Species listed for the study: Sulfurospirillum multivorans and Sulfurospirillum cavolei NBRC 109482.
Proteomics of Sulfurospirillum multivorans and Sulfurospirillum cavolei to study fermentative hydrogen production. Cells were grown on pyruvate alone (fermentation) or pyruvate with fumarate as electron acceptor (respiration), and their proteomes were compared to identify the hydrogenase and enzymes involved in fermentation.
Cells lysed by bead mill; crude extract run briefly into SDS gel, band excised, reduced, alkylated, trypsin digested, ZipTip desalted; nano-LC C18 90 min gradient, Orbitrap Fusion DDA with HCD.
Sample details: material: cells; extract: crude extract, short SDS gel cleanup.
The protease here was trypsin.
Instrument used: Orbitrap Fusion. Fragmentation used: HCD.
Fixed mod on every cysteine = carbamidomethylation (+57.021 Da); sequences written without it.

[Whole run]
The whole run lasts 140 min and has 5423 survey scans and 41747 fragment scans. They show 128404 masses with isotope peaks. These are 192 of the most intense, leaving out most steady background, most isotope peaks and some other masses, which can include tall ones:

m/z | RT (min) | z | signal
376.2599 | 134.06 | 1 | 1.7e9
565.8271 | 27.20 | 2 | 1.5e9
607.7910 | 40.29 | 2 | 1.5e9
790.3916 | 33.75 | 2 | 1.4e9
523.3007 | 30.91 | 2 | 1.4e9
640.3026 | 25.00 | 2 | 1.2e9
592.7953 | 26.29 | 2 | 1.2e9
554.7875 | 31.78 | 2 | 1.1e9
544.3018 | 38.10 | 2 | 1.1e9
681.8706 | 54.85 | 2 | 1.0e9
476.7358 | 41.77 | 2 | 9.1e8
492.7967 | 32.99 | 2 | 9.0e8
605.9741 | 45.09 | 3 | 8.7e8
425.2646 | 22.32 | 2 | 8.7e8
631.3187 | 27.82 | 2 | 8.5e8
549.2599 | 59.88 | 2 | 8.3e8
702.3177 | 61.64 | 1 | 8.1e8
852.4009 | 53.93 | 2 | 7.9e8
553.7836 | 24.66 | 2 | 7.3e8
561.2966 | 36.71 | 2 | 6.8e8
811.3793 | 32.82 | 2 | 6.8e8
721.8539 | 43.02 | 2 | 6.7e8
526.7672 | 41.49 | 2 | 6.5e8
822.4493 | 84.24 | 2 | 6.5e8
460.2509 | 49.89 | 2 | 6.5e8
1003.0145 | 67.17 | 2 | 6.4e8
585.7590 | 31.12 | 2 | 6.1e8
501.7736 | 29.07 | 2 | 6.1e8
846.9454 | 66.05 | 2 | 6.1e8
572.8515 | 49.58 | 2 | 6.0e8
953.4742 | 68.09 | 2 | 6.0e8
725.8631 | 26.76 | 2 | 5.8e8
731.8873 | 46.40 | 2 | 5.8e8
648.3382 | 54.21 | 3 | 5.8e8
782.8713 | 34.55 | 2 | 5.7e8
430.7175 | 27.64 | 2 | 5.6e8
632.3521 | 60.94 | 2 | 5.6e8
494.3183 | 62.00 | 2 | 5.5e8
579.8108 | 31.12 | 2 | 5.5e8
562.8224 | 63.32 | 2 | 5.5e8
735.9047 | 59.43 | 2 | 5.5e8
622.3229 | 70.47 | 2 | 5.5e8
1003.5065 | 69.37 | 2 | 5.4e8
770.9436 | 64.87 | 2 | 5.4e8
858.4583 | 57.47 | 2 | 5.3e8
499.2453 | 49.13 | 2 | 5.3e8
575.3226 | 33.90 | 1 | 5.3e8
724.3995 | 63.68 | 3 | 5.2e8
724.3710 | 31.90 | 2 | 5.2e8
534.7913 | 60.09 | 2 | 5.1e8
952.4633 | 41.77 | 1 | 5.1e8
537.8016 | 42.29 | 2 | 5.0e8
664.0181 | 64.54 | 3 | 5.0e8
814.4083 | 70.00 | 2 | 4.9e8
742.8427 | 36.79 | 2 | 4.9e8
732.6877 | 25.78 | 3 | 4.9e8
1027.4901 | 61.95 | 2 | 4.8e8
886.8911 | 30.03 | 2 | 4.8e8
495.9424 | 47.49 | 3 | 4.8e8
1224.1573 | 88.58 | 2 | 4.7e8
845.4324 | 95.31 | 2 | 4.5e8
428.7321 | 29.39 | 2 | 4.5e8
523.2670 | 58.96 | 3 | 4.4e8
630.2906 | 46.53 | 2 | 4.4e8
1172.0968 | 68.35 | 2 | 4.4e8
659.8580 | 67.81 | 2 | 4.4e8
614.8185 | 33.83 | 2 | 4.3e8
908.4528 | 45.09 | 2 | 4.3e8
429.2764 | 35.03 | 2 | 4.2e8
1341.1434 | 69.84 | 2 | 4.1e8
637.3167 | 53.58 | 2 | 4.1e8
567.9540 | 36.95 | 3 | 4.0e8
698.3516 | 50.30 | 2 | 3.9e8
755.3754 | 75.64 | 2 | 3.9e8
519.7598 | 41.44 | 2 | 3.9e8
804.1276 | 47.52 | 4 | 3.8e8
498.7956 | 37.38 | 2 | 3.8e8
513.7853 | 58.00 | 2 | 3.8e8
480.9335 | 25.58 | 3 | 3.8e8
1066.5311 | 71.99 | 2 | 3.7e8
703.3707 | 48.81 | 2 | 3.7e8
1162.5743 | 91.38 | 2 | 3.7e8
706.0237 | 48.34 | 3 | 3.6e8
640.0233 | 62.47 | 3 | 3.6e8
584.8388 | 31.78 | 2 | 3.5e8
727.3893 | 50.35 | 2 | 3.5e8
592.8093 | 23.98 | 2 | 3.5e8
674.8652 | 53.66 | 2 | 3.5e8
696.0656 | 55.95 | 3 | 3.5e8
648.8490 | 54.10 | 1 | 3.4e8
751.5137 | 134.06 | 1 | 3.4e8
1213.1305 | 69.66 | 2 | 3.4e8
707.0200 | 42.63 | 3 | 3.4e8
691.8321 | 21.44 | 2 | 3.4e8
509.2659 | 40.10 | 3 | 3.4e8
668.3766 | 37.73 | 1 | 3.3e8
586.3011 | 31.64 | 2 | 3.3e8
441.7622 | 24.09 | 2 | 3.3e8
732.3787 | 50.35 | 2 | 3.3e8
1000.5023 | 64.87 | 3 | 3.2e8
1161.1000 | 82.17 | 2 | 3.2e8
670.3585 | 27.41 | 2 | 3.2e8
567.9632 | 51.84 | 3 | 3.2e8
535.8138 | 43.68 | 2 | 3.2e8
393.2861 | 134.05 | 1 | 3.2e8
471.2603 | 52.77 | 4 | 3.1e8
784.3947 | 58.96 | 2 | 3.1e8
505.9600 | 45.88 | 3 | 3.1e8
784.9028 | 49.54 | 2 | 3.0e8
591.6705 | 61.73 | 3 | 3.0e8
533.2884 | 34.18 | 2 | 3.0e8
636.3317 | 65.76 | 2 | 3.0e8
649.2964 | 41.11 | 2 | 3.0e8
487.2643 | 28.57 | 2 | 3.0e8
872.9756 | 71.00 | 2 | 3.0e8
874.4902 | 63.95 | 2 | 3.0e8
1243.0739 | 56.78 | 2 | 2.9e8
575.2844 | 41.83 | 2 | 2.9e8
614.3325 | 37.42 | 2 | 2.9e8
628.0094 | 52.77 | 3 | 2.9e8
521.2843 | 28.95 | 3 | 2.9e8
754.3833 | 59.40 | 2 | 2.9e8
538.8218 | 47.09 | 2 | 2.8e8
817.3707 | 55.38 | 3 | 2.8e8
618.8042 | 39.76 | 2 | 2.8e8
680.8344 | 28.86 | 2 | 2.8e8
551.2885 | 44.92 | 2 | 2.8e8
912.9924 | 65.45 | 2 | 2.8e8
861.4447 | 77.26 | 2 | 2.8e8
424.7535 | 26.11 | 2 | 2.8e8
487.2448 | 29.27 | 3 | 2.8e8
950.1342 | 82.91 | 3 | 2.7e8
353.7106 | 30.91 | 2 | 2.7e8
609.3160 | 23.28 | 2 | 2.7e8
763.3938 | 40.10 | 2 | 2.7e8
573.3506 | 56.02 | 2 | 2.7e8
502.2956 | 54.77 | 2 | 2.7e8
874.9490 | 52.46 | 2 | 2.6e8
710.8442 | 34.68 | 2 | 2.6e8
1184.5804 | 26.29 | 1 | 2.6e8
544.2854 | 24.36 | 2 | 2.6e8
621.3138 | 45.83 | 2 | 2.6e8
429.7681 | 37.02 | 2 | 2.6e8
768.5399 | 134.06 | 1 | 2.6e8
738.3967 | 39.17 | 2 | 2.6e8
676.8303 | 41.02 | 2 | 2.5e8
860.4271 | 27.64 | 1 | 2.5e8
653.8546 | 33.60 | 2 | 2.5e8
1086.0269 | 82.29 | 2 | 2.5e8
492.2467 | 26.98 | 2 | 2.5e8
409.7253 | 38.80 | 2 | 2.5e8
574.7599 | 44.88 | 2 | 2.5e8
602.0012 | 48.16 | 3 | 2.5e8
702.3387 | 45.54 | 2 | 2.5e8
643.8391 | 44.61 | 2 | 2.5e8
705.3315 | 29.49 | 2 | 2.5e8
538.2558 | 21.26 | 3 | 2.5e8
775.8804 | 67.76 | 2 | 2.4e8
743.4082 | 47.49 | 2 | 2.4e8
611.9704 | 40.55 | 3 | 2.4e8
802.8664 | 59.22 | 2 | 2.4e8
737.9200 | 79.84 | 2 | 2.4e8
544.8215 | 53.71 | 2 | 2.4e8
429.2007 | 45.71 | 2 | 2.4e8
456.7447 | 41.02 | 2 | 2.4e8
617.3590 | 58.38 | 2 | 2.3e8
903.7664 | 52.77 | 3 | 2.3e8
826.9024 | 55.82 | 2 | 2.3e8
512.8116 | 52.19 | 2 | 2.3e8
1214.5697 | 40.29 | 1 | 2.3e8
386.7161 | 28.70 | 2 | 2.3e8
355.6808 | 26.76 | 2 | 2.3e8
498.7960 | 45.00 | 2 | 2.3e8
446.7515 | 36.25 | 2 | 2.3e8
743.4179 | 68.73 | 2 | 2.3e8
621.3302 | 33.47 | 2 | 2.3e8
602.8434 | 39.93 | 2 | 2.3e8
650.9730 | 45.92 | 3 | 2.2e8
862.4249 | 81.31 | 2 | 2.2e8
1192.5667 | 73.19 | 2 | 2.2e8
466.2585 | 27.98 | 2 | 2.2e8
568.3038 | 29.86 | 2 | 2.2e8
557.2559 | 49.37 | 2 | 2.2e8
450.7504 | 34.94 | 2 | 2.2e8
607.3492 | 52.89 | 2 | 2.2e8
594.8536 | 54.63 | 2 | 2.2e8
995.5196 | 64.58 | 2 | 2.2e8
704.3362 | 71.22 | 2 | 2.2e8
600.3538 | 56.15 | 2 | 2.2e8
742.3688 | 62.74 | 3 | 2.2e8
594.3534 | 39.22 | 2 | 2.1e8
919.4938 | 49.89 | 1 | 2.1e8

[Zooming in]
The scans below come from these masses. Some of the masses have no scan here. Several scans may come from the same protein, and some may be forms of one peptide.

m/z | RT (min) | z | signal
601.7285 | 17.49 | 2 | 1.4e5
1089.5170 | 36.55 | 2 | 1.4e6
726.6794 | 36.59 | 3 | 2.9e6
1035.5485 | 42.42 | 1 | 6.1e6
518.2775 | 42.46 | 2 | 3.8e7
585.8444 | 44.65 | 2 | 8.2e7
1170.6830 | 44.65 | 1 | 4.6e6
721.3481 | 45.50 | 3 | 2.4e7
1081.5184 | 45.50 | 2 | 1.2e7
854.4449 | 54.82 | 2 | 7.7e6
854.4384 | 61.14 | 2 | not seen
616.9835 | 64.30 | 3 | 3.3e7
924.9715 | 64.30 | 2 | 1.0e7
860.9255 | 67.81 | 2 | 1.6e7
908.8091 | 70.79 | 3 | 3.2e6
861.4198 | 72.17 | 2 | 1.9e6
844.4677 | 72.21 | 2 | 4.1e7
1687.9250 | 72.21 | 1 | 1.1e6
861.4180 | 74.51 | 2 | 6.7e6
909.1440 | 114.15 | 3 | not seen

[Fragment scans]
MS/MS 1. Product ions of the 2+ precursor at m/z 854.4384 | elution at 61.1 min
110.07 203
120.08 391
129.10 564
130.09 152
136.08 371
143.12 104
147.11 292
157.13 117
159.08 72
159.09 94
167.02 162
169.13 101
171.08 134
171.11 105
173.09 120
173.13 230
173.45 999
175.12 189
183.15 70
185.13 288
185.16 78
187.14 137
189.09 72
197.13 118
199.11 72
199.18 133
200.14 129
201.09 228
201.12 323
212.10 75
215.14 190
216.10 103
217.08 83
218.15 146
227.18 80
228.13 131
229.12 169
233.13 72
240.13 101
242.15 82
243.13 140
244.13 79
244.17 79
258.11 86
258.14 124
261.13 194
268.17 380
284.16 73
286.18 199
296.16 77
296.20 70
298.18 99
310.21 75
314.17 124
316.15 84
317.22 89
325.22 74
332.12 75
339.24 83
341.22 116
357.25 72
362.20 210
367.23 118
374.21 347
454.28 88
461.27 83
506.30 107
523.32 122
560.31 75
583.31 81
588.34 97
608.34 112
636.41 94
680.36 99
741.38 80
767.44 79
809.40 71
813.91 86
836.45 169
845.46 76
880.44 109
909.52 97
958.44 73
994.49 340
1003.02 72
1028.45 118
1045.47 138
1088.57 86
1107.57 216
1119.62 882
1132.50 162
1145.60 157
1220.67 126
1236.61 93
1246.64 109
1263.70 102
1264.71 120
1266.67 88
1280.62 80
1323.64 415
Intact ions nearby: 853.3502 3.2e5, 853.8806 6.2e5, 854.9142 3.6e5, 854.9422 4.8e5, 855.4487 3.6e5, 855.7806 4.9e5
First choice: IATVSEINAETDFVAK, 90%
Fragment annotation: [(120.08, "imm. F"), (129.10, "y1-H2O"), (130.09, "y1-NH3"), (147.11, "y1"), (157.13, "a2"), (185.13, "b2"), (200.14, "y2-H2O"), (201.12, "y2-NH3"), (218.15, "y2"), (268.17, "b3-H2O"), (286.18, "b3"), (316.15, "internal VSE"), (317.22, "y3"), (367.23, "b4-H2O"), (583.31, "b6-H2O"), (680.36, "y6"), (809.40, "y7"), (880.44, "y8"), (994.49, "y9"), (1107.57, "y10"), (1236.61, "y11"), (1323.64, "y12")]

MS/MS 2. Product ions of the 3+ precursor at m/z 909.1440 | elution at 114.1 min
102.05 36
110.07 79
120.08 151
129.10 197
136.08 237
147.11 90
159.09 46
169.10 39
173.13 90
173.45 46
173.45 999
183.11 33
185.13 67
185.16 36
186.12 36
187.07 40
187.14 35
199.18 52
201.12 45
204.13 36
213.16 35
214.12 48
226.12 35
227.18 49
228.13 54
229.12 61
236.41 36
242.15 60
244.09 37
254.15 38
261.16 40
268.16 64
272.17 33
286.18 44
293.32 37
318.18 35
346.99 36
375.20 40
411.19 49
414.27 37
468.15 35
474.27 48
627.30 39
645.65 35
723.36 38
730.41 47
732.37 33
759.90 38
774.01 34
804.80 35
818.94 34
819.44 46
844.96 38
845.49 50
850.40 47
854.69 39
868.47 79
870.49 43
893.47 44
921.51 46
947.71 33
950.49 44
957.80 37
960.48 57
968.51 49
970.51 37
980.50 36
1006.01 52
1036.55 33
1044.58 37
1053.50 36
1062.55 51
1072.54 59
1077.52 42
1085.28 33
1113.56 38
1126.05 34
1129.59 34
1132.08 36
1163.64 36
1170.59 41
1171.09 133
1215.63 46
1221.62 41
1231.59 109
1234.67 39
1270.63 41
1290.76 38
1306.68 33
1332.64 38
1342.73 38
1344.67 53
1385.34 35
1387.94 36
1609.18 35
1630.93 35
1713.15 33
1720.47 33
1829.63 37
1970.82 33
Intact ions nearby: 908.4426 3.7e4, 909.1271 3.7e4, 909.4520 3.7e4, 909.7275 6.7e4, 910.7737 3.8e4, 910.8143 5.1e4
First choice: IATVSEINAETDFVAKNEGFINLTK selected as M+1, 90%
Fragment annotation: [(102.05, "imm. E"), (120.08, "imm. F"), (129.10, "y1-H2O"), (147.11, "y1"), (185.13, "b2"), (268.16, "b3-H2O"), (286.18, "b3"), (893.47, "b17-H2O^2"), (921.51, "y8"), (1006.01, "y18^2"), (1062.55, "y19^2"), (1129.59, "b11"), (1163.64, "y10"), (1170.59, "y21^2"), (1171.09, "y21^2 iso1"), (1234.67, "y11"), (1270.63, "y23^2")]

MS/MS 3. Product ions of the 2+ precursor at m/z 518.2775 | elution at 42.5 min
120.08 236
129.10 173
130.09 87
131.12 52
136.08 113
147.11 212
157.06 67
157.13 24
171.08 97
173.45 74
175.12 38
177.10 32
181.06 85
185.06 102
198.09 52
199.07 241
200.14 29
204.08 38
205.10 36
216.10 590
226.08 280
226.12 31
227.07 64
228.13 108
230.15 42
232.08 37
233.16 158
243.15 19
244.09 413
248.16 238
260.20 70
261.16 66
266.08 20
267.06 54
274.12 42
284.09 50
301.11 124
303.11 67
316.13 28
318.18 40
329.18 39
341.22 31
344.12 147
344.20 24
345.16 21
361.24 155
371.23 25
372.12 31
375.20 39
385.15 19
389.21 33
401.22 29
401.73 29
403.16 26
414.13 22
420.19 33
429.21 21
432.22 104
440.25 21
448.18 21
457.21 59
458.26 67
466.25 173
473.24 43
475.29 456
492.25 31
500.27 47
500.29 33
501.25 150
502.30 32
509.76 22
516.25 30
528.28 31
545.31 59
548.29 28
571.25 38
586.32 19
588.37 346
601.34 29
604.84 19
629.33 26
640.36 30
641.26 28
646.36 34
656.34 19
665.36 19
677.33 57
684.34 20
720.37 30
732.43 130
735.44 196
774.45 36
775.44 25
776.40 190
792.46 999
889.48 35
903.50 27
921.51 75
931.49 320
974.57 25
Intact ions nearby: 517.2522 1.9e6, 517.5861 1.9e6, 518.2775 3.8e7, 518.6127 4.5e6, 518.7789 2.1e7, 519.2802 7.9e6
First choice: NEGFINLTK, 99%
Fragment annotation: [(120.08, "imm. F"), (129.10, "y1-H2O"), (130.09, "y1-NH3"), (147.11, "y1"), (177.10, "internal GF-CO"), (200.14, "internal IN-CO"), (205.10, "internal GF"), (216.10, "a2"), (226.08, "b2-H2O"), (227.07, "b2-NH3"), (228.13, "internal IN"), (230.15, "y2-H2O"), (233.16, "internal FI-CO"), (244.09, "b2"), (248.16, "y2"), (261.16, "internal FI"), (284.09, "b3-NH3"), (301.11, "b3"), (318.18, "internal GFI"), (329.18, "internal NLT"), (341.22, "internal INL"), (361.24, "y3"), (375.20, "internal FIN"), (420.19, "a4"), (432.22, "internal GFIN"), (448.18, "b4"), (458.26, "y4-NH3"), (475.29, "y4"), (509.76, "p-NH3^2"), (588.37, "y5"), (735.44, "y6"), (774.45, "y7-H2O"), (775.44, "y7-NH3"), (792.46, "y7"), (903.50, "y8-H2O"), (921.51, "y8")]

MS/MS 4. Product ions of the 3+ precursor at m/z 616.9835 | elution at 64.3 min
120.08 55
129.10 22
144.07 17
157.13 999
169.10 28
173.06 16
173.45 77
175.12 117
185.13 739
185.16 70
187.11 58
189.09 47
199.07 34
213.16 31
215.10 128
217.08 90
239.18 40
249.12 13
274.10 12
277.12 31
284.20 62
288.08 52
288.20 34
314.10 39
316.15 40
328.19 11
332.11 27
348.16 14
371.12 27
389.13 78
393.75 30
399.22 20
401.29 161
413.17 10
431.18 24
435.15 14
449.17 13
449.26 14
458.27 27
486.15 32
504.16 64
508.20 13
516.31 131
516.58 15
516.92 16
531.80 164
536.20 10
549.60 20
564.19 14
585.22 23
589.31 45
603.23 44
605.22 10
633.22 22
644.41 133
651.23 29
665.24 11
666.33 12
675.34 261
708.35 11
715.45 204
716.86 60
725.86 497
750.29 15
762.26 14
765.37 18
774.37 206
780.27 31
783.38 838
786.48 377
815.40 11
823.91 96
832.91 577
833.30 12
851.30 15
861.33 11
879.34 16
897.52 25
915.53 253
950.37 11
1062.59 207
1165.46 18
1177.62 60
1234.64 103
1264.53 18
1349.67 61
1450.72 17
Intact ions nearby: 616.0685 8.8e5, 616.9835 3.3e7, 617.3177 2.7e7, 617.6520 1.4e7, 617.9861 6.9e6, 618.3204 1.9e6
First choice: ALVDTDGDFEAAKDLLR, 99%
Fragment annotation: [(120.08, "imm. F"), (157.13, "a2"), (173.06, "internal DG"), (175.12, "y1"), (185.13, "b2"), (185.16, "internal LV-CO"), (187.11, "internal VD-CO"), (189.09, "internal DT-CO"), (199.07, "internal DT-H2O"), (213.16, "internal LV"), (215.10, "internal VD"), (217.08, "internal DT"), (249.12, "internal FE-CO"), (274.10, "internal TDG"), (277.12, "internal FE"), (284.20, "b3"), (288.08, "internal DGD"), (288.20, "y2"), (314.10, "internal DTD-H2O"), (316.15, "internal VDT"), (328.19, "internal LVD"), (332.11, "internal DTD"), (348.16, "internal FEA"), (389.13, "internal DTDG"), (393.75, "y7^2"), (399.22, "b4"), (401.29, "y3"), (431.18, "internal VDTD"), (435.15, "internal DGDF"), (449.17, "internal GDFE"), (449.26, "y8-H2O^2"), (458.27, "y8^2"), (516.31, "y4"), (531.80, "y9^2"), (589.31, "y10^2"), (644.41, "y5"), (666.33, "y12-H2O^2"), (675.34, "y12^2"), (715.45, "y6"), (716.86, "y13-H2O^2"), (725.86, "y13^2"), (774.37, "y14-H2O^2"), (783.38, "y14^2"), (786.48, "y7"), (823.91, "y15-H2O^2"), (832.91, "y15^2"), (897.52, "y8-H2O"), (915.53, "y8"), (1062.59, "y9"), (1177.62, "y10"), (1234.64, "y11"), (1349.67, "y12"), (1450.72, "y13")]

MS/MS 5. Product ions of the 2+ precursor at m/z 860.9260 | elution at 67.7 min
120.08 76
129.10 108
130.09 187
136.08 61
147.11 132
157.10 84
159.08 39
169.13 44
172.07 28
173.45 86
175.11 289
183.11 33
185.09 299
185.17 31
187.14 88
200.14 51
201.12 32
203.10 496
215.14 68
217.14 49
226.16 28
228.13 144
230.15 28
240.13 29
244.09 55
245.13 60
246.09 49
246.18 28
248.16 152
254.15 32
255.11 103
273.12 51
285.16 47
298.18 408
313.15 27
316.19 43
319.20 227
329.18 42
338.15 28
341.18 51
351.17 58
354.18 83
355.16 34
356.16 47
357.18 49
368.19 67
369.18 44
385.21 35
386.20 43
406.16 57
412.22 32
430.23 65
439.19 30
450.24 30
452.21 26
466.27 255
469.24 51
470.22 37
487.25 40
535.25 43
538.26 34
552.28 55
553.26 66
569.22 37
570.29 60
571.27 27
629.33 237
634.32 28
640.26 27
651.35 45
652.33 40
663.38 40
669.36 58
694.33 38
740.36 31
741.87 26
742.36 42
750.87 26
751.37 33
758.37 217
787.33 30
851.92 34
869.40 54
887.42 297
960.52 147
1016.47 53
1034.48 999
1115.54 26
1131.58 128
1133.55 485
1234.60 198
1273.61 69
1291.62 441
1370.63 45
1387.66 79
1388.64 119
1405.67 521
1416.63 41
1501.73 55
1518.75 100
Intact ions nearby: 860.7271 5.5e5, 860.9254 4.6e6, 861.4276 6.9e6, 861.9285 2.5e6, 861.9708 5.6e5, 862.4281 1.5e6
First choice: TTINGTVFEEYFATK, 99%
Fragment annotation: [(120.08, "imm. F"), (129.10, "y1-H2O"), (130.09, "y1-NH3"), (136.08, "imm. Y"), (147.11, "y1"), (159.08, "internal GT"), (172.07, "internal NG"), (175.11, "a2"), (183.11, "internal TV-H2O"), (185.09, "b2-H2O"), (187.14, "internal TI-CO"), (200.14, "internal IN-CO"), (201.12, "internal TV"), (203.10, "b2"), (215.14, "internal TI"), (228.13, "internal IN"), (230.15, "y2-H2O"), (248.16, "y2"), (255.11, "internal NGT-H2O"), (273.12, "internal NGT"), (285.16, "internal ING"), (298.18, "b3-H2O"), (316.19, "b3"), (319.20, "y3"), (329.18, "internal TIN"), (386.20, "internal TING"), (406.16, "internal FEE"), (412.22, "b4-H2O"), (430.23, "b4"), (466.27, "y4"), (469.24, "b5-H2O"), (470.22, "b5-NH3"), (487.25, "b5"), (569.22, "internal FEEY"), (570.29, "b6-H2O"), (571.27, "b6-NH3"), (629.33, "y5"), (669.36, "b7-H2O"), (694.33, "y12-H2O^2"), (740.36, "y6-H2O"), (750.87, "y13-H2O^2"), (751.37, "y13-H2O^2 iso1"), (758.37, "y6"), (851.92, "p-H2O^2"), (869.40, "y7-H2O"), (887.42, "y7"), (1016.47, "y8-H2O"), (1034.48, "y8"), (1115.54, "y9-H2O"), (1133.55, "y9"), (1234.60, "y10"), (1273.61, "y11-H2O"), (1291.62, "y11"), (1387.66, "y12-H2O"), (1388.64, "y12-NH3"), (1405.67, "y12"), (1501.73, "y13-NH3"), (1518.75, "y13")]

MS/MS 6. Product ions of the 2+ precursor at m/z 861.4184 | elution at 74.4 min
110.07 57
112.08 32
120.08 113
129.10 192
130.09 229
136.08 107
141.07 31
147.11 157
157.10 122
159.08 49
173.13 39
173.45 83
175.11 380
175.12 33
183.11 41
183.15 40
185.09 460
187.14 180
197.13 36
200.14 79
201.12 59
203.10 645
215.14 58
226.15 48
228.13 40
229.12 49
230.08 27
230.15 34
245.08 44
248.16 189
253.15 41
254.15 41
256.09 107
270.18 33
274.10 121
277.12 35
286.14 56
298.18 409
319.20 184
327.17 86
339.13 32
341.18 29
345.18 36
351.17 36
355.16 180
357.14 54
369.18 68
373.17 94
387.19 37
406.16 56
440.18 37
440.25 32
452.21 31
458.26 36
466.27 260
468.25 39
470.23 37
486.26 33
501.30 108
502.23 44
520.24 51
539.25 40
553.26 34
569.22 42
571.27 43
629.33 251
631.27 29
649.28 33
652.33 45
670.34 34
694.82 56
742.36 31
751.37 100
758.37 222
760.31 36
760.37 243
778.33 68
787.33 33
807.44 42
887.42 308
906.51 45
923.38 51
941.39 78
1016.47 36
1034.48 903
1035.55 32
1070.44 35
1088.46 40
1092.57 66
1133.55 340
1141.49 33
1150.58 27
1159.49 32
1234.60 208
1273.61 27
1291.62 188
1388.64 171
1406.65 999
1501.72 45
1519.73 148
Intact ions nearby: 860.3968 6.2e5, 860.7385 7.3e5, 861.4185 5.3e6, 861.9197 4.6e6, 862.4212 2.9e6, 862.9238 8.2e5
Relative to scan 5, the neutral mass is about 0.98 Da heavier. Shared peaks include that scan's y4, y5, y6, y7, y8, y9, y10 and y11. Moved by the same mass: scan 5's y12 to 1406.65, y13 to 1519.73.
First choice: TTIN(deam)GTVFEEYFATK, 99%
Fragment annotation: [(120.08, "imm. F"), (129.10, "y1-H2O"), (130.09, "y1-NH3"), (136.08, "imm. Y"), (141.07, "internal GT-H2O"), (147.11, "y1"), (159.08, "internal GT"), (173.13, "internal TV-CO"), (175.11, "a2"), (183.11, "internal TV-H2O"), (185.09, "b2-H2O"), (187.14, "internal TI-CO"), (197.13, "internal TI-H2O"), (201.12, "internal TV"), (203.10, "b2"), (215.14, "internal TI"), (229.12, "internal IN(deam)"), (230.15, "y2-H2O"), (248.16, "y2"), (256.09, "internal N(deam)GT-H2O"), (274.10, "internal N(deam)GT"), (277.12, "internal FE"), (286.14, "internal IN(deam)G"), (298.18, "b3-H2O"), (319.20, "y3"), (373.17, "internal N(deam)GTV"), (387.19, "internal TIN(deam)G"), (406.16, "internal FEE"), (440.18, "internal EYF"), (466.27, "y4"), (470.23, "b5-H2O"), (569.22, "internal FEEY"), (571.27, "b6-H2O"), (629.33, "y5"), (670.34, "b7-H2O"), (694.82, "y12-H2O^2"), (751.37, "y13-H2O^2"), (758.37, "y6"), (760.37, "y13^2"), (887.42, "y7"), (1016.47, "y8-H2O"), (1034.48, "y8"), (1133.55, "y9"), (1234.60, "y10"), (1273.61, "y11-H2O"), (1291.62, "y11"), (1388.64, "y12-H2O"), (1406.65, "y12"), (1501.72, "y13-H2O"), (1519.73, "y13")]

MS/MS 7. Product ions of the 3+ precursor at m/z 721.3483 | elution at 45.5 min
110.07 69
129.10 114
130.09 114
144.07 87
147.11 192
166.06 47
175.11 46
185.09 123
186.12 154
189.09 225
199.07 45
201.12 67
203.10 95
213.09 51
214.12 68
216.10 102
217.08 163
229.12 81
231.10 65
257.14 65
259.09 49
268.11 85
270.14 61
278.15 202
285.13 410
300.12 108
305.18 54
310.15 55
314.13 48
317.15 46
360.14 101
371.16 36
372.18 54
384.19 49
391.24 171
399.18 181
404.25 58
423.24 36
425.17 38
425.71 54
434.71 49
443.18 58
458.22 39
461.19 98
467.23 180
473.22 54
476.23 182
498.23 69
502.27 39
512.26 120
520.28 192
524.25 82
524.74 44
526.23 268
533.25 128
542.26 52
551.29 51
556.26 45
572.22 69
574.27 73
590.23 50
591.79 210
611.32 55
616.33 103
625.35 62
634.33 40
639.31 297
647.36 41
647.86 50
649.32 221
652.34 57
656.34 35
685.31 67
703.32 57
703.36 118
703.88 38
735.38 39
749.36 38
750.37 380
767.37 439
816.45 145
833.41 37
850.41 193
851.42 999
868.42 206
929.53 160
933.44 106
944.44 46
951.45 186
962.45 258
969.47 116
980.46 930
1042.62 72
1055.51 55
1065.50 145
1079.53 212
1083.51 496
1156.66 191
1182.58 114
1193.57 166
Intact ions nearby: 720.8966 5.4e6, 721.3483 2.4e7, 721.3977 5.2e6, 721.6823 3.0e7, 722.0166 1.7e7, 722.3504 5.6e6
First choice: DTTAHIQTTNVETTEELMK, 99%
Fragment annotation: [(110.07, "imm. H"), (129.10, "y1-H2O"), (130.09, "y1-NH3"), (147.11, "y1"), (175.11, "internal TT-CO"), (185.09, "internal TT-H2O"), (186.12, "internal NV-CO"), (189.09, "a2"), (199.07, "b2-H2O"), (201.12, "internal VE-CO"), (203.10, "internal TT"), (213.09, "internal ET-H2O"), (214.12, "internal NV"), (216.10, "internal TN"), (217.08, "b2"), (229.12, "internal VE"), (231.10, "internal ET"), (259.09, "internal EE"), (278.15, "y2"), (300.12, "b3-H2O"), (310.15, "internal TAH"), (317.15, "internal TTN"), (360.14, "internal TEE"), (371.16, "b4-H2O"), (372.18, "internal EEL"), (384.19, "b7^2"), (391.24, "y3"), (423.24, "internal TAHI"), (425.71, "b8-H2O^2"), (434.71, "b8^2"), (461.19, "internal ETTE"), (473.22, "internal TEEL"), (476.23, "b9-H2O^2"), (498.23, "a5"), (502.27, "y4-H2O"), (520.28, "y4"), (526.23, "b5"), (533.25, "b10-H2O^2"), (542.26, "b10^2"), (591.79, "b11^2"), (611.32, "a6"), (639.31, "b6"), (649.32, "y5"), (749.36, "b7-H2O"), (750.37, "y6"), (767.37, "b7"), (833.41, "y7-H2O"), (850.41, "b8-H2O"), (851.42, "y7"), (868.42, "b8"), (951.45, "b9-H2O"), (962.45, "y8-H2O"), (969.47, "b9"), (980.46, "y8"), (1055.51, "a10"), (1065.50, "b10-H2O"), (1079.53, "y9"), (1083.51, "b10"), (1182.58, "b11"), (1193.57, "y10")]
Looks chimeric with: FHNIILSPDVSAK, charge 2, m/z 720.90; its peaks: b2 285.13, y3 305.18, b3 399.18, y4 404.25, b4 512.26, y6 616.33, b5 625.35, y7 703.36, y8 816.45, y9 929.53, y10 1042.62, y11 1156.66

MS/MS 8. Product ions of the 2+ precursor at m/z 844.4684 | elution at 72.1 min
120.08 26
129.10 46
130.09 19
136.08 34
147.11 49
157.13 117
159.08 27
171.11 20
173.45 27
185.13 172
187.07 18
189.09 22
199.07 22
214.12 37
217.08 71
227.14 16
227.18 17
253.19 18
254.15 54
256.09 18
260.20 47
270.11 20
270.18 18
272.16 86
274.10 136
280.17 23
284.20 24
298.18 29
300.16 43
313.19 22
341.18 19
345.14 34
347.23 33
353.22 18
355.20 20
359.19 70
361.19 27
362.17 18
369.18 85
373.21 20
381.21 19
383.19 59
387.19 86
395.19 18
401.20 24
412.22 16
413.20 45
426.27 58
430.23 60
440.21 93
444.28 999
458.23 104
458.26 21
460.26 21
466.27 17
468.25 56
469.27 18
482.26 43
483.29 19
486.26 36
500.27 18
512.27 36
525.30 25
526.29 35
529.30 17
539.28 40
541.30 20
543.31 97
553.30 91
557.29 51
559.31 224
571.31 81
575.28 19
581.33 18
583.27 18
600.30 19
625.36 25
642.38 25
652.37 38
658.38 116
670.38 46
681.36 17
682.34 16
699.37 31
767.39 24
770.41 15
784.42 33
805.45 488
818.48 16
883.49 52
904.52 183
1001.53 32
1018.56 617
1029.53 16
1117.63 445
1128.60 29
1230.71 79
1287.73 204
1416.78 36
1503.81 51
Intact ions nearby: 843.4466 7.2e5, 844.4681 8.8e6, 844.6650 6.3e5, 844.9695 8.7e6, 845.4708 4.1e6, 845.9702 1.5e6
First choice: LASEGLVNVFVDPSLK, 99%
Fragment annotation: [(120.08, "imm. F"), (129.10, "y1-H2O"), (130.09, "y1-NH3"), (147.11, "y1"), (157.13, "a2"), (159.08, "internal AS"), (171.11, "internal GL"), (185.13, "b2"), (187.07, "internal EG"), (189.09, "internal SE-CO"), (199.07, "internal SE-H2O"), (214.12, "internal VN"), (217.08, "internal SE"), (254.15, "b3-H2O"), (256.09, "internal SEG-H2O"), (260.20, "y2"), (270.18, "internal GLV"), (272.16, "b3"), (274.10, "internal SEG"), (280.17, "internal PSL-H2O"), (298.18, "internal PSL"), (300.16, "internal EGL"), (313.19, "internal VNV"), (345.14, "internal ASEG"), (347.23, "y3"), (361.19, "internal NVF"), (362.17, "internal FVD"), (373.21, "a4"), (383.19, "b4-H2O"), (387.19, "internal SEGL"), (401.20, "b4"), (413.20, "internal DPSL"), (426.27, "y4-H2O"), (430.23, "a5"), (440.21, "b5-H2O"), (444.28, "y4"), (458.23, "b5"), (460.26, "internal VNVF"), (541.30, "y5-H2O"), (543.31, "a6"), (553.30, "b6-H2O"), (559.31, "y5"), (571.31, "b6"), (642.38, "a7"), (652.37, "b7-H2O"), (658.38, "y6"), (670.38, "b7"), (767.39, "b8-NH3"), (784.42, "b8"), (805.45, "y7"), (883.49, "b9"), (904.52, "y8"), (1001.53, "y9-NH3"), (1018.56, "y9"), (1117.63, "y10"), (1230.71, "y11"), (1287.73, "y12"), (1416.78, "y13"), (1503.81, "y14")]

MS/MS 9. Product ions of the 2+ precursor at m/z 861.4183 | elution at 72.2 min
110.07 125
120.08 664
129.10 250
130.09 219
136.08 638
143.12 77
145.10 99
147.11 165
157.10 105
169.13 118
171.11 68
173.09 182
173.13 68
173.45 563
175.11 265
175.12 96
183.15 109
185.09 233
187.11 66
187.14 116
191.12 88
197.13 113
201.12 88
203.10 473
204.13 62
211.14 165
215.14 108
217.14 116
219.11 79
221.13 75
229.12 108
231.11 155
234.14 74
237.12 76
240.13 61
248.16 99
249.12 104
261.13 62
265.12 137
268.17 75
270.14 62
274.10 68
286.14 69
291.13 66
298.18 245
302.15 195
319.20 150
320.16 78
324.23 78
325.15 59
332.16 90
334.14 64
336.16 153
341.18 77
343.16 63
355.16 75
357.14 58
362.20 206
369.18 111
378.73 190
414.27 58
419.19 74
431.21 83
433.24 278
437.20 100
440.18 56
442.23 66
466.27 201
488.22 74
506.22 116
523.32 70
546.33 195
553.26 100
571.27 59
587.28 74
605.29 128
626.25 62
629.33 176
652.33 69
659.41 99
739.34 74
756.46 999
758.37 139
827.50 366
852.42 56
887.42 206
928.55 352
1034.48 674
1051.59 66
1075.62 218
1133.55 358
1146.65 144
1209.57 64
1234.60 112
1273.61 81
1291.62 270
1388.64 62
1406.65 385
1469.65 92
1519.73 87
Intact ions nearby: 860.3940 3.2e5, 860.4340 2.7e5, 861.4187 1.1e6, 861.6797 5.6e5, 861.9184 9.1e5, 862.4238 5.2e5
Same precursor as scan 6, but 2 min earlier. Shared peaks include that scan's y6, y7, y8, y9, y10, y11, y12 and y13.
First choice: TTIN(deam)GTVFEEYFATK, 99%
Fragment annotation: [(120.08, "imm. F"), (129.10, "y1-H2O"), (130.09, "y1-NH3"), (136.08, "imm. Y"), (147.11, "y1"), (175.11, "a2"), (185.09, "b2-H2O"), (203.10, "b2"), (248.16, "y2"), (274.10, "internal N(deam)GT"), (286.14, "internal IN(deam)G"), (298.18, "b3-H2O"), (302.15, "internal FAT-H2O"), (319.20, "y3"), (320.16, "internal FAT"), (431.21, "b4"), (440.18, "internal EYF"), (466.27, "y4"), (571.27, "b6-H2O"), (629.33, "y5"), (758.37, "y6"), (887.42, "y7"), (1034.48, "y8"), (1133.55, "y9"), (1234.60, "y10"), (1273.61, "y11-H2O"), (1291.62, "y11"), (1388.64, "y12-H2O"), (1406.65, "y12"), (1519.73, "y13")]

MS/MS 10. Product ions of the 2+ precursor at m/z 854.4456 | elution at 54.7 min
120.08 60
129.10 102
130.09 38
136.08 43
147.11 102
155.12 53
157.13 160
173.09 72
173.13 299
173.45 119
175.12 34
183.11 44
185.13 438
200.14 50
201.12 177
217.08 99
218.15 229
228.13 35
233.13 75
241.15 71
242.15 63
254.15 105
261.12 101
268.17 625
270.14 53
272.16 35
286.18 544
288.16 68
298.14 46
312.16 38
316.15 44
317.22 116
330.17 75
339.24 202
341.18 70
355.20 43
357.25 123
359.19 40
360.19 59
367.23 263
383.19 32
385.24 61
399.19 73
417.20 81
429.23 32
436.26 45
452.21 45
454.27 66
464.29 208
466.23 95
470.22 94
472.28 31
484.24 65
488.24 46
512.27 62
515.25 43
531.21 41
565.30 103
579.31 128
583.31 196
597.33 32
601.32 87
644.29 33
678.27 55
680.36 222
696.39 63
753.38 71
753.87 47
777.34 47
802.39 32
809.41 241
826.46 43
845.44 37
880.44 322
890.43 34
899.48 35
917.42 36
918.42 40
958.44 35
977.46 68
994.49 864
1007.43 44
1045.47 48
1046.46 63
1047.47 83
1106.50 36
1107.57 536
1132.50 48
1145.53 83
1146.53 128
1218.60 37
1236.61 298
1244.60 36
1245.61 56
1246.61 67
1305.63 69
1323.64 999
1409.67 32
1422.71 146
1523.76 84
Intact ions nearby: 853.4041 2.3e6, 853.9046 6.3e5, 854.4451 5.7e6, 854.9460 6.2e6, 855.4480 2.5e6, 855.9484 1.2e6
The same precursor as scan 1, but 6 min earlier. Shared peaks include scan 1's y3, y6, y7, y8, y9, y10, y11 and y12.
First choice: IATVSEINAETDFVAK, 99%
Fragment annotation: [(120.08, "imm. F"), (129.10, "y1-H2O"), (130.09, "y1-NH3"), (147.11, "y1"), (157.13, "a2"), (173.09, "internal AT"), (185.13, "b2"), (200.14, "y2-H2O"), (201.12, "y2-NH3"), (217.08, "internal SE"), (218.15, "y2"), (228.13, "internal IN"), (254.15, "internal ATV-H2O"), (268.17, "b3-H2O"), (270.14, "internal TVS-H2O"), (272.16, "internal ATV"), (286.18, "b3"), (288.16, "internal TVS"), (298.14, "internal VSE-H2O"), (312.16, "internal SEI-H2O"), (316.15, "internal VSE"), (317.22, "y3"), (330.17, "internal SEI"), (357.25, "a4"), (359.19, "internal ATVS"), (367.23, "b4-H2O"), (385.24, "b4"), (417.20, "internal TVSE"), (429.23, "internal VSEI"), (454.27, "b5-H2O"), (464.29, "y4"), (472.28, "b5"), (579.31, "y5"), (583.31, "b6-H2O"), (601.32, "b6"), (680.36, "y6"), (696.39, "b7-H2O"), (753.38, "y14-H2O^2"), (753.87, "y14-NH3^2"), (809.41, "y7"), (845.44, "p-H2O^2"), (880.44, "y8"), (899.48, "b9"), (977.46, "y9-NH3"), (994.49, "y9"), (1107.57, "y10"), (1218.60, "y11-H2O"), (1236.61, "y11"), (1244.60, "b12"), (1245.61, "b12 iso1"), (1246.61, "b12 iso2"), (1305.63, "y12-H2O"), (1323.64, "y12"), (1422.71, "y13"), (1523.76, "y14")]

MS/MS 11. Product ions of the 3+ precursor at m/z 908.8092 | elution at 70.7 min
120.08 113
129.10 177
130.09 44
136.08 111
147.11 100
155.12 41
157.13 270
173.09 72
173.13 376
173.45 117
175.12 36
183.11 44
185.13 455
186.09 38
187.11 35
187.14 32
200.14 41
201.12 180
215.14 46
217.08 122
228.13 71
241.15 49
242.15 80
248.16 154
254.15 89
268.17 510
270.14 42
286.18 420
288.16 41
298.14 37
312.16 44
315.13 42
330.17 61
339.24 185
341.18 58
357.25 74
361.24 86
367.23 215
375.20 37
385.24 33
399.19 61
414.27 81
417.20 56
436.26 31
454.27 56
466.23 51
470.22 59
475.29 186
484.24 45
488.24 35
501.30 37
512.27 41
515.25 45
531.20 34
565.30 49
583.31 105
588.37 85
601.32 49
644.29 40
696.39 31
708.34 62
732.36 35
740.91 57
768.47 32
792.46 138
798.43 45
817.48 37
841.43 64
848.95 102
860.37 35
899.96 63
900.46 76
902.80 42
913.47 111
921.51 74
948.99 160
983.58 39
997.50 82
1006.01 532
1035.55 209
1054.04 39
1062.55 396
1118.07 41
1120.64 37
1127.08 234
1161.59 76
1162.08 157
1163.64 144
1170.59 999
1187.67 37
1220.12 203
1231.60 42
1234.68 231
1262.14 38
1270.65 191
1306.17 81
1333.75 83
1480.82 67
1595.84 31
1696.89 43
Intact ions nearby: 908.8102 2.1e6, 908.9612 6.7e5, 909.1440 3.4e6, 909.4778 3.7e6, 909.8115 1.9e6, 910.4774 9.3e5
Compared with scan 10, this peptide measures about 1016.53 Da heavier. Recurring here: that scan's b2, b3, b4, b6 and y1. Shifted by that mass: scan 10's y2 to 1234.68 (y11 here), y3 to 1333.75 (y12 here), y4 to 1480.82 (y13 here), y5 to 1595.84 (y14 here), y6 to 1696.89 (y15 here).
First choice: IATVSEINAETDFVAKNEGFINLTK, 99%
Fragment annotation: [(120.08, "imm. F"), (129.10, "y1-H2O"), (130.09, "y1-NH3"), (147.11, "y1"), (157.13, "a2"), (173.09, "internal AT"), (173.13, "internal TV-CO"), (183.11, "internal TV-H2O"), (185.13, "b2"), (186.09, "internal NA"), (187.11, "internal VS"), (187.14, "internal LT-CO"), (200.14, "internal AK"), (201.12, "internal TV"), (215.14, "internal LT"), (217.08, "internal SE"), (228.13, "internal IN"), (248.16, "y2"), (268.17, "b3-H2O"), (270.14, "internal TVS-H2O"), (286.18, "b3"), (288.16, "internal TVS"), (312.16, "internal SEI-H2O"), (315.13, "internal NAE"), (330.17, "internal SEI"), (357.25, "a4"), (361.24, "y3"), (367.23, "b4-H2O"), (375.20, "internal FIN"), (385.24, "b4"), (417.20, "internal TVSE"), (454.27, "b5-H2O"), (475.29, "y4"), (583.31, "b6-H2O"), (588.37, "y5"), (601.32, "b6"), (696.39, "b7-H2O"), (740.91, "y13^2"), (792.46, "y7"), (798.43, "y14^2"), (848.95, "y15^2"), (902.80, "p-H2O^3"), (913.47, "y16^2"), (921.51, "y8"), (948.99, "y17^2"), (997.50, "y18-NH3^2"), (1006.01, "y18^2"), (1035.55, "y9"), (1054.04, "y19-NH3^2"), (1062.55, "y19^2"), (1118.07, "y20-H2O^2"), (1127.08, "y20^2"), (1161.59, "y21-H2O^2"), (1162.08, "y21-NH3^2"), (1163.64, "y10"), (1170.59, "y21^2"), (1220.12, "y22^2"), (1234.68, "y11"), (1262.14, "y23-NH3^2"), (1270.65, "y23^2"), (1306.17, "y24^2"), (1333.75, "y12"), (1480.82, "y13"), (1595.84, "y14"), (1696.89, "y15")]

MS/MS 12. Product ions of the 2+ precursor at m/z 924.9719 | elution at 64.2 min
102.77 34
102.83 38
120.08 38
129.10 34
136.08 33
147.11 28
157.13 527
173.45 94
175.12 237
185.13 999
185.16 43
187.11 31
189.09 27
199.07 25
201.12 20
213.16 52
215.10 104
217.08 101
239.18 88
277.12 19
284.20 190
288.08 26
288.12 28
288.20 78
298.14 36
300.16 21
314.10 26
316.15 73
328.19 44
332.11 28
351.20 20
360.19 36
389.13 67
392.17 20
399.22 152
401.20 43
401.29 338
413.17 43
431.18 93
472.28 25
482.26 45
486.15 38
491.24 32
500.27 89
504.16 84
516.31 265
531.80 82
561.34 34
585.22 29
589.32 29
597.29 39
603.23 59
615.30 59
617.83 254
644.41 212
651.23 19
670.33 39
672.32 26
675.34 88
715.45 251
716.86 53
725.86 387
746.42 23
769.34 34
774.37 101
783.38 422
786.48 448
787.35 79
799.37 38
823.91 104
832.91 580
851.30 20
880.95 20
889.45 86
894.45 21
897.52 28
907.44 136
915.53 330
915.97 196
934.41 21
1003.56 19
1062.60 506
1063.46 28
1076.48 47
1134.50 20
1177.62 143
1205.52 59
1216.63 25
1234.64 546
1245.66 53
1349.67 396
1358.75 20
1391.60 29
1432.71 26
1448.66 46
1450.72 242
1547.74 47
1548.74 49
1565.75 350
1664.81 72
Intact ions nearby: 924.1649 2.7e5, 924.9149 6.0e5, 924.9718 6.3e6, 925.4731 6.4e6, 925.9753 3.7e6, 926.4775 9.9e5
Same neutral mass as scan 4, in a different charge state and at about the same time. Shared peaks include that scan's y10^2, y11, y12, y12^2, y13, y13^2, y14^2 and y15^2.
First choice: ALVDTDGDFEAAKDLLR, 99%
Fragment annotation: [(120.08, "imm. F"), (157.13, "a2"), (175.12, "y1"), (185.13, "b2"), (185.16, "internal LV-CO"), (187.11, "internal VD-CO"), (189.09, "internal DT-CO"), (199.07, "internal DT-H2O"), (213.16, "internal LV"), (215.10, "internal VD"), (217.08, "internal DT"), (277.12, "internal FE"), (284.20, "b3"), (288.08, "internal DGD"), (288.20, "y2"), (298.14, "internal VDT-H2O"), (314.10, "internal DTD-H2O"), (316.15, "internal VDT"), (328.19, "internal LVD"), (332.11, "internal DTD"), (389.13, "internal DTDG"), (399.22, "b4"), (401.29, "y3"), (431.18, "internal VDTD"), (472.28, "a5"), (482.26, "b5-H2O"), (500.27, "b5"), (516.31, "y4"), (531.80, "y9^2"), (589.32, "y10^2"), (597.29, "b6-H2O"), (615.30, "b6"), (617.83, "y11^2"), (644.41, "y5"), (672.32, "b7"), (675.34, "y12^2"), (715.45, "y6"), (716.86, "y13-H2O^2"), (725.86, "y13^2"), (769.34, "b8-H2O"), (774.37, "y14-H2O^2"), (783.38, "y14^2"), (786.48, "y7"), (787.35, "b8"), (823.91, "y15-H2O^2"), (832.91, "y15^2"), (889.45, "y16^2"), (897.52, "y8-H2O"), (915.53, "y8"), (915.97, "p-H2O^2"), (934.41, "b9"), (1062.60, "y9"), (1063.46, "b10"), (1134.50, "b11"), (1177.62, "y10"), (1205.52, "b12"), (1216.63, "y11-H2O"), (1234.64, "y11"), (1349.67, "y12"), (1432.71, "y13-H2O"), (1448.66, "b14"), (1450.72, "y13"), (1547.74, "y14-H2O"), (1548.74, "y14-H2O iso1"), (1565.75, "y14"), (1664.81, "y15")]

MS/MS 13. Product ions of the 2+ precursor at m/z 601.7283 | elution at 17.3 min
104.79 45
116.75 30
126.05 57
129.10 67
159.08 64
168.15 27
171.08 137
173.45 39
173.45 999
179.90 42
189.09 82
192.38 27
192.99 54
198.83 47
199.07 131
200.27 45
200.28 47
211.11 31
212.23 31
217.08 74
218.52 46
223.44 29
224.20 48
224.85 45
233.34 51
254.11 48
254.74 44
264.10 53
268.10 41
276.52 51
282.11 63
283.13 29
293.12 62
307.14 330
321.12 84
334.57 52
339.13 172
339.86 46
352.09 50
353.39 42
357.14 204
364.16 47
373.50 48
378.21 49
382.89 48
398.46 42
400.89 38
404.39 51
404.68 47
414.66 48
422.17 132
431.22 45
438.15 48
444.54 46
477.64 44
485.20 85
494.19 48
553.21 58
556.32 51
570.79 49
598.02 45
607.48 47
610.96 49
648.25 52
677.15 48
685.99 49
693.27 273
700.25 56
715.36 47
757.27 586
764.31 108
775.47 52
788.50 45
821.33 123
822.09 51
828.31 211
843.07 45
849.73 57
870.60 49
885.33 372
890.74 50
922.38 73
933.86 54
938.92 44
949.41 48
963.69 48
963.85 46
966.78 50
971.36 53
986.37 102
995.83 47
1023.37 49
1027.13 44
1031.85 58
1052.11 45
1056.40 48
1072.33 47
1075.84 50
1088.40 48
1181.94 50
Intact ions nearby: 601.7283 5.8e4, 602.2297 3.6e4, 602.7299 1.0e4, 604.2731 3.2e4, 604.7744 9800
First choice: ESTGAGM(ox)MDCK, 85%; or ESTGAGMM(ox)DCK, 10%
Fragment annotation (first sequence): [(129.10, "y1-H2O"), (189.09, "a2"), (199.07, "b2-H2O"), (217.08, "b2"), (307.14, "y2"), (357.14, "b4-H2O"), (414.66, "y7^2"), (422.17, "y3"), (485.20, "b6-H2O"), (553.21, "y4"), (693.27, "y6-CH4SO"), (700.25, "y5"), (757.27, "y6"), (764.31, "y7-CH4SO"), (821.33, "y8-CH4SO"), (828.31, "y7"), (885.33, "y8"), (922.38, "y9-CH4SO"), (986.37, "y9")]

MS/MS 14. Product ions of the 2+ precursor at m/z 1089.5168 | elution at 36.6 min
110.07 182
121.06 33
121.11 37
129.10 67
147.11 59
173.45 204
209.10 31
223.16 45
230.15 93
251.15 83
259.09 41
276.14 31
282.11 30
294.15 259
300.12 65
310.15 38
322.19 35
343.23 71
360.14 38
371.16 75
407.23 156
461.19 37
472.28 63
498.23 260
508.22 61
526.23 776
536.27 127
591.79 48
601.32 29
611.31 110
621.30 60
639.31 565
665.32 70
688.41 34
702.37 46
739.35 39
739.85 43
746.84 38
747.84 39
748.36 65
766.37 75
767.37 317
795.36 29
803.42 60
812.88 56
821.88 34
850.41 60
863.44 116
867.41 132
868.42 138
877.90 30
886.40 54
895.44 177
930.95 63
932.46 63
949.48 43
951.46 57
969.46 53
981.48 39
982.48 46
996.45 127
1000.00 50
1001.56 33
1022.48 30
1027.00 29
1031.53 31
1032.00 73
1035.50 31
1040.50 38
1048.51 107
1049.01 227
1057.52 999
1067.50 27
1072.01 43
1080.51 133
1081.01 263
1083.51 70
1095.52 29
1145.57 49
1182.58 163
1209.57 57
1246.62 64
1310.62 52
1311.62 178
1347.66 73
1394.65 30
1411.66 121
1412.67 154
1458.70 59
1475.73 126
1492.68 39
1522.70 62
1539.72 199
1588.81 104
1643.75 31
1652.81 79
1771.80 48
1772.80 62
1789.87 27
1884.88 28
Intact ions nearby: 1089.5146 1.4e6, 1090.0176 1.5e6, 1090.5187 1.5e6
Against scan 7, the neutral mass is about 16.00 Da heavier. Recurring here: that scan's b6, b7, b8, b9, b10, b11, b11^2 and y1. Moved by the same mass: scan 7's y2 to 294.15, y3 to 407.23, y4 to 536.27, y5 to 665.32, y6 to 766.37.
First choice: DTTAHIQTTNVETTEELM(ox)K, 99%
Fragment annotation: [(110.07, "imm. H"), (129.10, "y1-H2O"), (147.11, "y1"), (209.10, "internal AH"), (223.16, "internal HI-CO"), (230.15, "y2-CH4SO"), (251.15, "internal HI"), (259.09, "internal EE"), (276.14, "y2-H2O"), (294.15, "y2"), (300.12, "b3-H2O"), (310.15, "internal TAH"), (322.19, "internal AHI"), (343.23, "y3-CH4SO"), (360.14, "internal TEE"), (371.16, "b4-H2O"), (407.23, "y3"), (461.19, "internal ETTE"), (472.28, "y4-CH4SO"), (498.23, "a5"), (508.22, "b5-H2O"), (526.23, "b5"), (536.27, "y4"), (591.79, "b11^2"), (601.32, "y5-CH4SO"), (611.31, "a6"), (621.30, "b6-H2O"), (639.31, "b6"), (665.32, "y5"), (702.37, "y6-CH4SO"), (748.36, "y6-H2O"), (766.37, "y6"), (767.37, "b7"), (803.42, "y7-CH4SO"), (812.88, "b15-H2O^2"), (821.88, "b15^2"), (850.41, "b8-H2O"), (863.44, "y15-CH4SO^2"), (867.41, "y7"), (868.42, "b8"), (886.40, "b16^2"), (895.44, "y15^2"), (930.95, "y16^2"), (932.46, "y8-CH4SO"), (949.48, "y17-CH4SO^2"), (951.46, "b9-H2O"), (969.46, "b9"), (981.48, "y17^2"), (996.45, "y8"), (1000.00, "y18-CH4SO^2"), (1031.53, "y9-CH4SO"), (1032.00, "y18^2"), (1057.52, "p-CH4SO^2"), (1080.51, "p-H2O^2"), (1081.01, "p-NH3^2"), (1083.51, "b10"), (1095.52, "y9"), (1145.57, "y10-CH4SO"), (1182.58, "b11"), (1209.57, "y10"), (1246.62, "y11-CH4SO"), (1310.62, "y11"), (1311.62, "b12"), (1347.66, "y12-CH4SO"), (1394.65, "b13-H2O"), (1411.66, "y12"), (1412.67, "b13"), (1475.73, "y13-CH4SO"), (1522.70, "y13-NH3"), (1539.72, "y13"), (1588.81, "y14-CH4SO"), (1652.81, "y14"), (1771.80, "b16"), (1772.80, "b16 iso1"), (1789.87, "y15"), (1884.88, "b17")]

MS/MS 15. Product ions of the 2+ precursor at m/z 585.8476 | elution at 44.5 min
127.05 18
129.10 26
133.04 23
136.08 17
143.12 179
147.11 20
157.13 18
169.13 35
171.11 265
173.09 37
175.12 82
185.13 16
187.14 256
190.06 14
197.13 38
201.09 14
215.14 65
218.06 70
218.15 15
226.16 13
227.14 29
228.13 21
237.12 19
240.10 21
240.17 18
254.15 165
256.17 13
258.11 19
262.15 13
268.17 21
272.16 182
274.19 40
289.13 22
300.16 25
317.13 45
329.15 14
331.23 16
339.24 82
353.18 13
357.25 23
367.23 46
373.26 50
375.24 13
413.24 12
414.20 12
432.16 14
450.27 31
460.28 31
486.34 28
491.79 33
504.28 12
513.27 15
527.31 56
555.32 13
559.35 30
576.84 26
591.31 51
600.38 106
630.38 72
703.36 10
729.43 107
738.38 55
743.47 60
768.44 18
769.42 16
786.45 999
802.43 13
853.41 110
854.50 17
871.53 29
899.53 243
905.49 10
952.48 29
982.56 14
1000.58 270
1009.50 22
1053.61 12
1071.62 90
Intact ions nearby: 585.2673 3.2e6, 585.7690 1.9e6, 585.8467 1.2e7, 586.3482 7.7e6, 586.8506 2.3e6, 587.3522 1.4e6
First choice: VATIGENLVVR, 99%
Fragment annotation: [(143.12, "a2"), (171.11, "b2"), (173.09, "internal AT"), (175.12, "y1"), (187.14, "internal TI-CO"), (197.13, "internal TI-H2O"), (215.14, "internal TI"), (228.13, "internal NL"), (254.15, "b3-H2O"), (272.16, "b3"), (274.19, "y2"), (300.16, "internal IGE"), (367.23, "b4-H2O"), (373.26, "y3"), (414.20, "internal IGEN"), (450.27, "y8^2"), (486.34, "y4"), (491.79, "y9-H2O^2"), (527.31, "y10-H2O^2"), (576.84, "p-H2O^2"), (600.38, "y5"), (729.43, "y6"), (768.44, "y7-H2O"), (769.42, "y7-NH3"), (786.45, "y7"), (899.53, "y8"), (982.56, "y9-H2O"), (1000.58, "y9"), (1053.61, "y10-H2O"), (1071.62, "y10")]

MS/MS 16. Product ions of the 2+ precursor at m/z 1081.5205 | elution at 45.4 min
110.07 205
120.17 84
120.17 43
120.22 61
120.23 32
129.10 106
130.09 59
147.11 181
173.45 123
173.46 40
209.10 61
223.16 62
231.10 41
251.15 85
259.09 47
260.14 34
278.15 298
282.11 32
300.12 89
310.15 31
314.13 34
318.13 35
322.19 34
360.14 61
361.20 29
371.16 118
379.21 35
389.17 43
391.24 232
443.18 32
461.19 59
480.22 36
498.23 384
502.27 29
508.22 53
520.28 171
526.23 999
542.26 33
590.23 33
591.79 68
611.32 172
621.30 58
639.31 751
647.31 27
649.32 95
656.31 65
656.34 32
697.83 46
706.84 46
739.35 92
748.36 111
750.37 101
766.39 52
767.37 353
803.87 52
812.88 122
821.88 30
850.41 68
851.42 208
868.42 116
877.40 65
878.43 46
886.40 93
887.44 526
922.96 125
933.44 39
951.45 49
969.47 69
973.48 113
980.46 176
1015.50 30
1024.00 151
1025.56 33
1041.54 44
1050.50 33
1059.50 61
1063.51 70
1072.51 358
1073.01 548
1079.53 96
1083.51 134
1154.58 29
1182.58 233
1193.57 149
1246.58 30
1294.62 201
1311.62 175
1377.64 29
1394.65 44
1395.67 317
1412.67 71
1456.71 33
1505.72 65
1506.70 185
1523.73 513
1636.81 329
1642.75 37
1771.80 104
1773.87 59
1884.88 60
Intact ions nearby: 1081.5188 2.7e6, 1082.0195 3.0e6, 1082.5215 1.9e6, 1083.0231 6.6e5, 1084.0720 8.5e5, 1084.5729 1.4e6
Same neutral mass as scan 7, in a different charge state and at about the same time. Shared peaks include that scan's y3, y4, y5, y6, y7, y8, y9 and y10.
First choice: DTTAHIQTTNVETTEELMK, 99%
Fragment annotation: [(110.07, "imm. H"), (129.10, "y1-H2O"), (130.09, "y1-NH3"), (147.11, "y1"), (209.10, "internal AH"), (223.16, "internal HI-CO"), (231.10, "internal ET"), (251.15, "internal HI"), (259.09, "internal EE"), (260.14, "y2-H2O"), (278.15, "y2"), (300.12, "b3-H2O"), (310.15, "internal TAH"), (318.13, "b3"), (322.19, "internal AHI"), (360.14, "internal TEE"), (371.16, "b4-H2O"), (379.21, "internal HIQ"), (389.17, "b4"), (391.24, "y3"), (461.19, "internal ETTE"), (498.23, "a5"), (502.27, "y4-H2O"), (508.22, "b5-H2O"), (520.28, "y4"), (526.23, "b5"), (542.26, "b10^2"), (591.79, "b11^2"), (611.32, "a6"), (621.30, "b6-H2O"), (639.31, "b6"), (647.31, "b12-H2O^2"), (649.32, "y5"), (656.31, "b12^2"), (697.83, "b13-H2O^2"), (706.84, "b13^2"), (748.36, "b14-H2O^2"), (750.37, "y6"), (767.37, "b7"), (812.88, "b15-H2O^2"), (821.88, "b15^2"), (850.41, "b8-H2O"), (851.42, "y7"), (868.42, "b8"), (877.40, "b16-H2O^2"), (878.43, "y15-H2O^2"), (886.40, "b16^2"), (887.44, "y15^2"), (922.96, "y16^2"), (951.45, "b9-H2O"), (969.47, "b9"), (973.48, "y17^2"), (980.46, "y8"), (1015.50, "y18-NH3^2"), (1024.00, "y18^2"), (1072.51, "p-H2O^2"), (1073.01, "p-NH3^2"), (1079.53, "y9"), (1083.51, "b10"), (1154.58, "a11"), (1182.58, "b11"), (1193.57, "y10"), (1294.62, "y11"), (1311.62, "b12"), (1377.64, "y12-H2O"), (1394.65, "b13-H2O"), (1395.67, "y12"), (1412.67, "b13"), (1505.72, "y13-H2O"), (1506.70, "y13-NH3"), (1523.73, "y13"), (1636.81, "y14"), (1642.75, "b15"), (1771.80, "b16"), (1773.87, "y15"), (1884.88, "b17")]

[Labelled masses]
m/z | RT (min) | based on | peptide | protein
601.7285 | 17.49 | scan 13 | ESTGAGM(ox)MDCK (site uncertain) | tsf
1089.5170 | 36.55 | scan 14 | DTTAHIQTTNVETTEELM(ox)K | tsf
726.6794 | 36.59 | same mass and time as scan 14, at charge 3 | DTTAHIQTTNVETTEELM(ox)K | tsf
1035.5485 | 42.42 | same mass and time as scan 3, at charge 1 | NEGFINLTK | tsf
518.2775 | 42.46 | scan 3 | NEGFINLTK | tsf
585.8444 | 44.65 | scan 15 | VATIGENLVVR | tsf
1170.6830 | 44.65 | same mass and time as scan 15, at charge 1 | VATIGENLVVR | tsf
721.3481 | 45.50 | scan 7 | DTTAHIQTTNVETTEELMK | tsf
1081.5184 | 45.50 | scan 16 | DTTAHIQTTNVETTEELMK | tsf
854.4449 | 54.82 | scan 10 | IATVSEINAETDFVAK | tsf
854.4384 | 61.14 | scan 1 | IATVSEINAETDFVAK | tsf
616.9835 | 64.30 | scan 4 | ALVDTDGDFEAAKDLLR | tsf
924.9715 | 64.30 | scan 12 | ALVDTDGDFEAAKDLLR | tsf
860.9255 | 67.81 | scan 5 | TTINGTVFEEYFATK | tsf
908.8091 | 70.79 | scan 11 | IATVSEINAETDFVAKNEGFINLTK | tsf
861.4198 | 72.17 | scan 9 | TTIN(deam)GTVFEEYFATK | tsf
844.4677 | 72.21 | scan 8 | LASEGLVNVFVDPSLK | tsf
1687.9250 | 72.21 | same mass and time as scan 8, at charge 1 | LASEGLVNVFVDPSLK | tsf
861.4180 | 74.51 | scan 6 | TTIN(deam)GTVFEEYFATK | tsf
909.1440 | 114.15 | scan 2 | IATVSEINAETDFVAKNEGFINLTK selected as M+1 | tsf

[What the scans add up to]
- Scans 1, 2, 3, 4, 5, 6, 7, 8, 9, 10, 11, 12, 13, 14, 15 and 16: 9 peptides of Elongation factor Ts (tsf, A0AA86DXB7). These scans cover residues 14-24, 26-42 and 56-141 of its 355 residues.